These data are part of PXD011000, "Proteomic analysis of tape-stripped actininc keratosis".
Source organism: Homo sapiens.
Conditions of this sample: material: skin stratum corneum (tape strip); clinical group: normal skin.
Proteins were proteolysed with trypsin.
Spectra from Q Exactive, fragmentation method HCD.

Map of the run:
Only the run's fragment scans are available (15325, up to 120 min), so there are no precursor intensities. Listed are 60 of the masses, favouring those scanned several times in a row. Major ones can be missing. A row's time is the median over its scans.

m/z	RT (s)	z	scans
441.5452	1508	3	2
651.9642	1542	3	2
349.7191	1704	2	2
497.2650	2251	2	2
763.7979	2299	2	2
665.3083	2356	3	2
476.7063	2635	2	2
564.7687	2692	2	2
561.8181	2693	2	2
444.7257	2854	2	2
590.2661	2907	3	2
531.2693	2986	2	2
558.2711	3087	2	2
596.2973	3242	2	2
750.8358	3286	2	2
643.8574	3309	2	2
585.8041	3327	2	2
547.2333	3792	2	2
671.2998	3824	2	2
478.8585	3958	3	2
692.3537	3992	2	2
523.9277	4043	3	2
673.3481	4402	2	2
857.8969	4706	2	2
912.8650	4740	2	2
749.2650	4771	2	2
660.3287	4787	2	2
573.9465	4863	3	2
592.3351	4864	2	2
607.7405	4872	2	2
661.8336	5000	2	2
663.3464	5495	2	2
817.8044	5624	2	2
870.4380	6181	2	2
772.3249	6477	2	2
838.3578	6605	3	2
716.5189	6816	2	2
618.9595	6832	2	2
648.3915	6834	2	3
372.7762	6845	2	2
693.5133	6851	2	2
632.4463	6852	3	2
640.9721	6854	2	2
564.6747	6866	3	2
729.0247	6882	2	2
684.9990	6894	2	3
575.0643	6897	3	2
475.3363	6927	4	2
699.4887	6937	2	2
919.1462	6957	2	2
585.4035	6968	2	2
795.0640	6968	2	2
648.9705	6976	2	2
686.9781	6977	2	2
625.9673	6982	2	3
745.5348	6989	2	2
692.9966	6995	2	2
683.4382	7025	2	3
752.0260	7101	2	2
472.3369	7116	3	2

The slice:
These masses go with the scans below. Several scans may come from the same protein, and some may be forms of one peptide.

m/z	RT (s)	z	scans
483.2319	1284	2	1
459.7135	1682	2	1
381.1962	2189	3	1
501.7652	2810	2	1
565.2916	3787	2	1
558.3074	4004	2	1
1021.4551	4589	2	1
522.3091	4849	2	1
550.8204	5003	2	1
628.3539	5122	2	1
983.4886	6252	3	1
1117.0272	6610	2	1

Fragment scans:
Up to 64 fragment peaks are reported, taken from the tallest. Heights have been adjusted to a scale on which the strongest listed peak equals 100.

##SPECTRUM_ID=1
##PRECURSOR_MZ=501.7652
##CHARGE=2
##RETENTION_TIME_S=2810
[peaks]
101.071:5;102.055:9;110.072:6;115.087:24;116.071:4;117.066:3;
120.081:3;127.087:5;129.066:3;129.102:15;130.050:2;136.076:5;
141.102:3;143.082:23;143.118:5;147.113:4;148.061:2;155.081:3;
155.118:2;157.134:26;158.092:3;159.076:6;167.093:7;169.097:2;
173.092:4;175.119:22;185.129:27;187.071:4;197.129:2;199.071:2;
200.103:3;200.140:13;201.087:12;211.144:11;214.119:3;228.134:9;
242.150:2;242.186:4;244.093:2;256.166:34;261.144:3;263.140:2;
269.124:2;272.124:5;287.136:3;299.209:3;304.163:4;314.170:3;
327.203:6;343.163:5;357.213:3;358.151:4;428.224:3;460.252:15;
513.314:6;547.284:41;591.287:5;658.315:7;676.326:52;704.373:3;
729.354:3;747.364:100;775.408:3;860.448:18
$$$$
Interpreted peaks: y7+ at 747.364 | y6+ at 676.326 | y5+ at 547.284 | b3+ at 256.166 | AI internal at 185.129 | AI-CO internal at 157.134 | a2+ at 115.087 | b2+ at 143.082 | y1+ at 175.119 | y8+ at 860.448 | y4+ at 460.252 | AE internal at 201.087 | immonium E at 102.055 | y6-H2O+ at 658.315 | b4+ at 327.203 | y2+ at 304.163 | AE-CO internal at 173.092 | y7-H2O+ at 729.354 | y1-NH3+ at 158.092 | y2-NH3+ at 287.136 | IAE internal at 314.170 | a4+ at 299.209
Rank 1: AAIAESGVER
Probability: 99%

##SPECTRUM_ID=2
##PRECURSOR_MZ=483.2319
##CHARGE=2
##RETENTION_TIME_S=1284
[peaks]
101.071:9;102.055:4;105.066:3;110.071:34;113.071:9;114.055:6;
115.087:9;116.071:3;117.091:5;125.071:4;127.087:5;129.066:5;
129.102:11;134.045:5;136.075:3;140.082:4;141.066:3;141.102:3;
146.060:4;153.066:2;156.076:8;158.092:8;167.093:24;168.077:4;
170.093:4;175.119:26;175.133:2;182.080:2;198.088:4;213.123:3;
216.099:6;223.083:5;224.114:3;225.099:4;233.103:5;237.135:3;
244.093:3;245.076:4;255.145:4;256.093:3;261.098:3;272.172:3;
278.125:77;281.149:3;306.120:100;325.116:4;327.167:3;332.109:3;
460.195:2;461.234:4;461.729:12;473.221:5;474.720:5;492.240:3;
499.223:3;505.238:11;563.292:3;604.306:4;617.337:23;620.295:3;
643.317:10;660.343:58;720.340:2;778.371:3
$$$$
Interpreted peaks: none made
Rank 1: unidentified

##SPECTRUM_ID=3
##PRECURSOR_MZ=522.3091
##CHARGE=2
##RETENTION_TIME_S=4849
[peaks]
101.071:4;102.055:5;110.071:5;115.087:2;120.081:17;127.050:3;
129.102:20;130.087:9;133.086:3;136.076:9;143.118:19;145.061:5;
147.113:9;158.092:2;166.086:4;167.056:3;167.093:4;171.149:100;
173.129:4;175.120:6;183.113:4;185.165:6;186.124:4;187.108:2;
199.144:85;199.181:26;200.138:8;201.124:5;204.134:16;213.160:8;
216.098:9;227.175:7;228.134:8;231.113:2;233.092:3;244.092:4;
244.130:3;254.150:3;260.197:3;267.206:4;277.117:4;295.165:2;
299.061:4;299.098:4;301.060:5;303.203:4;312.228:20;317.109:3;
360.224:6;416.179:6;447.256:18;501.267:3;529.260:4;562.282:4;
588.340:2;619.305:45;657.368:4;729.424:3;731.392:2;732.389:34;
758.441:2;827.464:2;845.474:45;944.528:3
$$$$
Interpreted peaks: a2+ at 171.149 | b2+ at 199.144 | y7+ at 619.305 | y9+ at 845.474 | y8+ at 732.389 | LI-CO internal at 199.181 | b3+ at 312.228 | y1-H2O+ at 129.102 | y5+ at 447.256 | y2+ at 204.134 | y1-NH3+ at 130.087 | y1+ at 147.113 | VL internal at 213.160 | LI internal at 227.175 | VL-CO internal at 185.165 | y4+ at 360.224 | SG internal at 145.061 | y3+ at 303.203 | y6+ at 562.282 | y2-H2O+ at 186.124 | SG-H2O internal at 127.050 | SGV internal at 244.130 | GDSG internal at 317.109 | y2-NH3+ at 187.108 | y9-H2O+ at 827.464
Rank 1: VVLIGDSGVGK
Probability: 99%

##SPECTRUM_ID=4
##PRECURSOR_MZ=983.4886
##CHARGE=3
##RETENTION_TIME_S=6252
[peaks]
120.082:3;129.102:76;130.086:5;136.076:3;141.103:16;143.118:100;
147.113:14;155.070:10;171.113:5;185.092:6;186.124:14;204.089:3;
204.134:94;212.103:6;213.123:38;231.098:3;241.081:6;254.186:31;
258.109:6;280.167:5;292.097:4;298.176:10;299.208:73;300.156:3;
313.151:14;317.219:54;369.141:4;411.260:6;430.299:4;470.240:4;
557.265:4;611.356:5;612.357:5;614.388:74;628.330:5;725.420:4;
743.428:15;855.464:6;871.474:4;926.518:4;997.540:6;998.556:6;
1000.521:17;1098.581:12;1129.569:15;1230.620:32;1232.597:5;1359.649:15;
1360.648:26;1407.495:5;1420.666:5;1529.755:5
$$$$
Interpreted peaks: a1+ at 143.118 | y2+ at 204.134 | y1-H2O+ at 129.102 | y6+ at 614.388 | b2+ at 299.208 | y3+ at 317.219 | y11+ at 1230.620 | y9+ at 1000.521 | b2-H2O++ at 141.103 | y7+ at 743.428 | y12+ at 1359.649 | y10+ at 1129.569 | y1+ at 147.113 | y2-H2O+ at 186.124 | PNT internal at 313.151 | b10+ at 1098.581 | PSI internal at 298.176 | EQ internal at 258.109 | b9+ at 997.540 | PSII internal at 411.260 | b7+ at 855.464 | PS internal at 185.092 | PN internal at 212.103 | y1-NH3+ at 130.086 | b1+ at 171.113 | PSI-H2O internal at 280.167 | y14+ at 1529.755 | b12-NH3++ at 628.330 | b5+ at 611.356 | b8+ at 926.518 | y8+ at 871.474 | SM[Oxidation]G internal at 292.097 | y4+ at 430.299 | y7-H2O+ at 725.420 | GLE internal at 300.156 | immonium F at 120.082 | ET internal at 231.098
Rank 1: [Carbamidomethyl]-LKPNTPFAATSSM[Oxidation]GLETEEQEPSIIGK
Probability: 85%

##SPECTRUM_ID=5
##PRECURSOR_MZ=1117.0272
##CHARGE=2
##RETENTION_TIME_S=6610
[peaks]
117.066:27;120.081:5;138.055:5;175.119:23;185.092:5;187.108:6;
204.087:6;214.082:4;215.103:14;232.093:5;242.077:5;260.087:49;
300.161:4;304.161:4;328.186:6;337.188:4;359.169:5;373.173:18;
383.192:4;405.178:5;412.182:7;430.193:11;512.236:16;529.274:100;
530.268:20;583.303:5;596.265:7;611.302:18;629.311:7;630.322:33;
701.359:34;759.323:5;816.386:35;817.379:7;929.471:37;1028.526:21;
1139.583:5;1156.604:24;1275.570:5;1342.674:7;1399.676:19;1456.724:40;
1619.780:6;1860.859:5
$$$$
Interpreted peaks: y4+ at 529.274 | b2+ at 260.087 | y13+ at 1456.724 | y8+ at 929.471 | y7+ at 816.386 | y6+ at 701.359 | y5+ at 630.322 | a1+ at 117.066 | y10+ at 1156.604 | y1+ at 175.119 | y9+ at 1028.526 | y12+ at 1399.676 | b3+ at 373.173 | b4+ at 430.193 | y11+ at 1342.674 | b4-H2O+ at 412.182 | b6-H2O+ at 596.265 | y14+ at 1619.780 | VLD internal at 328.186 | a2+ at 232.093 | GPSY internal at 405.178 | y17+ at 1860.859 | y10-NH3+ at 1139.583 | PS internal at 185.092 | b2-H2O+ at 242.077 | b7-H2O+ at 759.323 | DLGP internal at 383.192 | y2+ at 304.161
Rank 1: [Carbamidomethyl]-SDLGPSYGGWQVLDATPQER
Probability: 65%

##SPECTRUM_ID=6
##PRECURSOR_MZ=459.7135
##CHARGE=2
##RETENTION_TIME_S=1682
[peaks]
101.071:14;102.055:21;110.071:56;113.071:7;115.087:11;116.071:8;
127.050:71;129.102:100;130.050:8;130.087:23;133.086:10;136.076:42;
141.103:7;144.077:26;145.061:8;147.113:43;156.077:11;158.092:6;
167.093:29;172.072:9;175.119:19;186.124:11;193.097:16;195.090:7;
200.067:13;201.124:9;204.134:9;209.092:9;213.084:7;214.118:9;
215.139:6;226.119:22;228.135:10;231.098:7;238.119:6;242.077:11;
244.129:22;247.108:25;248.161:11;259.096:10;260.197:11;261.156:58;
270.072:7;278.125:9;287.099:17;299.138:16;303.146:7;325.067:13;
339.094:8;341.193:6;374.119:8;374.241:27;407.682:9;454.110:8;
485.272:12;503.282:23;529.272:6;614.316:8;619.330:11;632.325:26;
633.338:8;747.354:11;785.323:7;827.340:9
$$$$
Interpreted peaks: y1-H2O+ at 129.102 | y2+ at 261.156 | y1+ at 147.113 | y3+ at 374.241 | a1+ at 144.077 | y5+ at 632.325 | y4+ at 503.282 | y1-NH3+ at 130.087 | y2-NH3+ at 244.129 | immonium E at 102.055 | b2+ at 287.099 | y4-H2O+ at 485.272 | y6+ at 747.354 | b1+ at 172.072 | y5-H2O+ at 614.316 | DEE internal at 374.119 | b2-NH3+ at 270.072
Rank 1: [Carbamidomethyl]-NDEELNK
Probability: 90%

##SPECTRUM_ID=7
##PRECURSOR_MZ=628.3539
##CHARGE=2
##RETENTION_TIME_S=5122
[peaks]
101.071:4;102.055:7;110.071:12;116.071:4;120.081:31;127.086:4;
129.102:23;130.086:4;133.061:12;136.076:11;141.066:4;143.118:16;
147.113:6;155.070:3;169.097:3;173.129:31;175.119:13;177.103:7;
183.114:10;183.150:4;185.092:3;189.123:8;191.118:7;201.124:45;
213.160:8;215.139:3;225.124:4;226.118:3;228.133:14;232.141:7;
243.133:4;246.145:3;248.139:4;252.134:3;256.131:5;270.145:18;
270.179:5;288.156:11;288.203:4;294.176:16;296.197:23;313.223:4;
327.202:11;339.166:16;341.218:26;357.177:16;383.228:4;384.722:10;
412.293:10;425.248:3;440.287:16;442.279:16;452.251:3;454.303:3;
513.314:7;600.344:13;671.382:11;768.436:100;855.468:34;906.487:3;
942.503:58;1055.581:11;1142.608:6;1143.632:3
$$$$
Interpreted peaks: y8+ at 768.436 | y10+ at 942.503 | b2+ at 201.124 | y9+ at 855.468 | a2+ at 173.129 | b3-H2O+ at 296.197 | SIS-H2O internal at 270.145 | y4+ at 442.279 | y1+ at 175.119 | y6+ at 600.344 | SIS internal at 288.156 | y11+ at 1055.581 | y7+ at 671.382 | y8++ at 384.722 | b2-H2O+ at 183.114 | y5+ at 513.314 | y2+ at 232.141 | y12+ at 1142.608 | SPA internal at 256.131 | b4-H2O+ at 383.228 | SP internal at 185.092 | PA internal at 169.097 | y4-NH3+ at 425.248
Rank 1: ISISSPASAPIGR
Probability: 99%

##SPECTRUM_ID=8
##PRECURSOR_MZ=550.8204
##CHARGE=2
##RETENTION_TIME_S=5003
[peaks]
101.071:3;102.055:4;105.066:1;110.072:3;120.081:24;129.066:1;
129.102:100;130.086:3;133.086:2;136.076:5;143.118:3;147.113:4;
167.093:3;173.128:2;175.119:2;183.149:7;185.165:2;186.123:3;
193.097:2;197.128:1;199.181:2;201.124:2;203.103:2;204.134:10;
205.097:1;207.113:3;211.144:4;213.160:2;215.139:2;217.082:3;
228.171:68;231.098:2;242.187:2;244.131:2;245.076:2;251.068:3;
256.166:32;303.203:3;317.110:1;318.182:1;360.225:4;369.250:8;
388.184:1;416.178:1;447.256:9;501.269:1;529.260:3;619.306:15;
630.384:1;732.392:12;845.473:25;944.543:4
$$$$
Compared with scan 3, the neutral mass is about 57.02 Da heavier. The peaks in common include that scan's y1+, y2+, y3+, y4+, y5+, y7+, y8+ and y9+. Shifted by that mass: scan 3's b2+ to 256.166, b3+ to 369.250.
Interpreted peaks: a1+ at 129.102 | a2+ at 228.171 | b2+ at 256.166 | y9+ at 845.473 | y7+ at 619.306 | y8+ at 732.392 | y2+ at 204.134 | y5+ at 447.256 | b3+ at 369.250 | y10+ at 944.543 | y4+ at 360.225 | y1+ at 147.113 | y2-H2O+ at 186.123 | y1-NH3+ at 130.086 | y3+ at 303.203 | VL-CO internal at 185.165 | VL internal at 213.160 | SGV internal at 244.131 | GDSG internal at 317.110
Rank 1: [Carbamidomethyl]-VVLIGDSGVGK
Probability: 85%

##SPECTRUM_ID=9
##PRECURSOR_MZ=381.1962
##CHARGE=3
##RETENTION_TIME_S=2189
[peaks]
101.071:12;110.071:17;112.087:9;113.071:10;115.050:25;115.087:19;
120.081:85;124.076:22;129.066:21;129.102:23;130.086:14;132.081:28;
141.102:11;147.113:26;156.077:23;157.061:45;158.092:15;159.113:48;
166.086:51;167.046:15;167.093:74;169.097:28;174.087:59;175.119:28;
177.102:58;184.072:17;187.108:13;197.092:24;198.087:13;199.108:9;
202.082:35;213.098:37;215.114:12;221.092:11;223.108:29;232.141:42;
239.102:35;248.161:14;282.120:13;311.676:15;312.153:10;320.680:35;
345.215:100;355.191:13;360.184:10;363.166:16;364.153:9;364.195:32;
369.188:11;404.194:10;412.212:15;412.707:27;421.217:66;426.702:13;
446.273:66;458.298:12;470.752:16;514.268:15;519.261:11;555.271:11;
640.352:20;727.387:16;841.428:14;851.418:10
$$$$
Interpreted peaks: y4+ at 446.273 | y7++ at 421.217 | a2+ at 174.087 | y2+ at 232.141 | y5++ at 320.680 | b2+ at 202.082 | y6++ at 364.195 | y1+ at 175.119 | y7-NH3++ at 412.707 | y5+ at 640.352 | immonium H at 110.071 | b2-H2O+ at 184.072 | y6+ at 727.387 | y8++ at 470.752 | y7-H2O++ at 412.212 | y1-NH3+ at 158.092 | y9++ at 514.268 | y5-H2O++ at 311.676 | y7+ at 841.428 | y6-H2O++ at 355.191 | y2-NH3+ at 215.114 | immonium R-NH3 at 112.087
Rank 1: NSVNSH[Carbamidomethyl]TIGR
Probability: 90%

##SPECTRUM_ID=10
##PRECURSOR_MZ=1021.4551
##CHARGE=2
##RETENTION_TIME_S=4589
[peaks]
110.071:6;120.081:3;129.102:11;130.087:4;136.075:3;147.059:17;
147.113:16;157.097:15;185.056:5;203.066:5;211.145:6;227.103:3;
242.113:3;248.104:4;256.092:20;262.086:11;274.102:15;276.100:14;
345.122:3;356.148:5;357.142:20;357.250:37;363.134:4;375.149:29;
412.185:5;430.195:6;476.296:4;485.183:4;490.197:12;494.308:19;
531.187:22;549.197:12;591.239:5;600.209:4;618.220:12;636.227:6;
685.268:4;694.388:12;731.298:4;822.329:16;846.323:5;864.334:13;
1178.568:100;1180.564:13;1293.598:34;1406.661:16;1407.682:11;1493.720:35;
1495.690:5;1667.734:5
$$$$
Interpreted peaks: none made
Rank 1: none found

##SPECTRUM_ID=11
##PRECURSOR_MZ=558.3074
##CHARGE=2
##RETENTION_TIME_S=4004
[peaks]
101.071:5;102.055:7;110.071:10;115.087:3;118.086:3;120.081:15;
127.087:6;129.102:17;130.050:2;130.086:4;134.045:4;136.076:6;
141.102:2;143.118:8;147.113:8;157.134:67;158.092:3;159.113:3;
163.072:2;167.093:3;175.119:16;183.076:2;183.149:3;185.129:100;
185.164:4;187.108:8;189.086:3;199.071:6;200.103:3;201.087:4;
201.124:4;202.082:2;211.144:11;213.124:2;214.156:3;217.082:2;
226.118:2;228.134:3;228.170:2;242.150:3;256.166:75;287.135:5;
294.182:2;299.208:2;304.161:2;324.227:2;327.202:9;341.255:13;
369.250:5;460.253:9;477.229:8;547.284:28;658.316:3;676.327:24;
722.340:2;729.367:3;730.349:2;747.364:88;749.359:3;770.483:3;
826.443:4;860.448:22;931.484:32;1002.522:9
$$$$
Compared with scan 1, this peptide measures about 113.08 Da heavier. The peaks in common include scan 1's y1+, y2+, y4+, y5+, y6+, y7+ and y8+. Moved by the same mass: that scan's b2+ to 256.166 (b3+ here), b3+ to 369.250 (b4+ here).
Interpreted peaks: b2+ at 185.129 | y7+ at 747.364 | b3+ at 256.166 | a2+ at 157.134 | y9+ at 931.484 | y5+ at 547.284 | y6+ at 676.327 | y8+ at 860.448 | y1+ at 175.119 | a4+ at 341.255 | y10+ at 1002.522 | y4+ at 460.253 | AAIA internal at 327.202 | immonium E at 102.055 | ES-H2O internal at 199.071 | b4+ at 369.250 | y2-NH3+ at 287.135 | AE internal at 201.087 | y1-NH3+ at 158.092 | y6-H2O+ at 658.316 | ES-CO internal at 189.086 | y2+ at 304.161 | ES internal at 217.082 | a3+ at 228.170 | AE-H2O internal at 183.076
Rank 1: LAAIAESGVER
Probability: 99%

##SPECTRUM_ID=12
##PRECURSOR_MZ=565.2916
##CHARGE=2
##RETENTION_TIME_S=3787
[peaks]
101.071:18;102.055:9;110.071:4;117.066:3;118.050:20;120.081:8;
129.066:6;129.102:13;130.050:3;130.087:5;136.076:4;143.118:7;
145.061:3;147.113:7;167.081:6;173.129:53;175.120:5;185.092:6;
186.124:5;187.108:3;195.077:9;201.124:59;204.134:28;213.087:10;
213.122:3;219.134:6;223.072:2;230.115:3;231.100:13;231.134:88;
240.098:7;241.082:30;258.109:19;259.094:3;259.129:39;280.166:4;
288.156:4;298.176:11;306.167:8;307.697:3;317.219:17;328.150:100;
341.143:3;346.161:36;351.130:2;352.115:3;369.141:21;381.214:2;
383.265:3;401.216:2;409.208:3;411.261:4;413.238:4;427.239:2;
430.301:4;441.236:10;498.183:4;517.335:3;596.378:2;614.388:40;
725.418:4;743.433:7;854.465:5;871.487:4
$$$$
Relative to scan 4, this peptide measures about 1818.88 Da lighter. Shared peaks include that scan's y1+, y2+, y3+, y4+, y6+, y7+ and y8+.
Interpreted peaks: y6+ at 614.388 | b2-H2O+ at 241.082 | y2+ at 204.134 | b3-H2O+ at 369.141 | immonium Q at 101.071 | y3+ at 317.219 | a2+ at 231.100 | y1-H2O+ at 129.102 | PSI internal at 298.176 | a1+ at 102.055 | y7+ at 743.433 | y1+ at 147.113 | y8-NH3+ at 854.465 | y1-NH3+ at 130.087 | y2-H2O+ at 186.124 | PSI-H2O internal at 280.166 | b4-H2O+ at 498.183 | y7-H2O+ at 725.418 | PSII internal at 411.261 | y4+ at 430.301 | y8+ at 871.487 | y6++ at 307.697 | b2+ at 259.094 | y5+ at 517.335 | y2-NH3+ at 187.108 | y8-H2O++ at 427.239 | y6-H2O+ at 596.378
Rank 1: EEQEPSIIGK
Probability: 99%

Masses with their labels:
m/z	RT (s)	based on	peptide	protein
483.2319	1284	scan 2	unknown	-
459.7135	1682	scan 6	[Carbamidomethyl]-NDEELNK	H2AC4 (or a close relative)
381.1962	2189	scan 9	NSVNSH[Carbamidomethyl]TIGR	TGM3
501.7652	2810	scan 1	AAIAESGVER	PSMB6
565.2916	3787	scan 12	EEQEPSIIGK	TGM3
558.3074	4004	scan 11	LAAIAESGVER	PSMB6
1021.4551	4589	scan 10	unknown	-
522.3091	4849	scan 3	VVLIGDSGVGK	RAB11B (or a close relative)
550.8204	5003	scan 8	[Carbamidomethyl]-VVLIGDSGVGK	RAB11B (or a close relative)
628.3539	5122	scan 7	ISISSPASAPIGR	TGM3
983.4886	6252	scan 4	[Carbamidomethyl]-LKPNTPFAATSSM[Oxidation]GLETEEQEPSIIGK	TGM3
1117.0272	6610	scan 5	[Carbamidomethyl]-SDLGPSYGGWQVLDATPQER (uncertain)	TGM3, if the peptide is right

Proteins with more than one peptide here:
- Scans 1 and 11: 2 peptides of Proteasome subunit beta type-6 (PSMB6, P28072). These scans cover residues 210-220 of its 239 residues.
- Scans 4, 7, 9 and 12: 4 peptides of Protein-glutamine gamma-glutamyltransferase E (TGM3, Q08188). These scans cover residues 98-110, 412-421 and 460-486 of its 693 residues. Scan 5 may belong here too.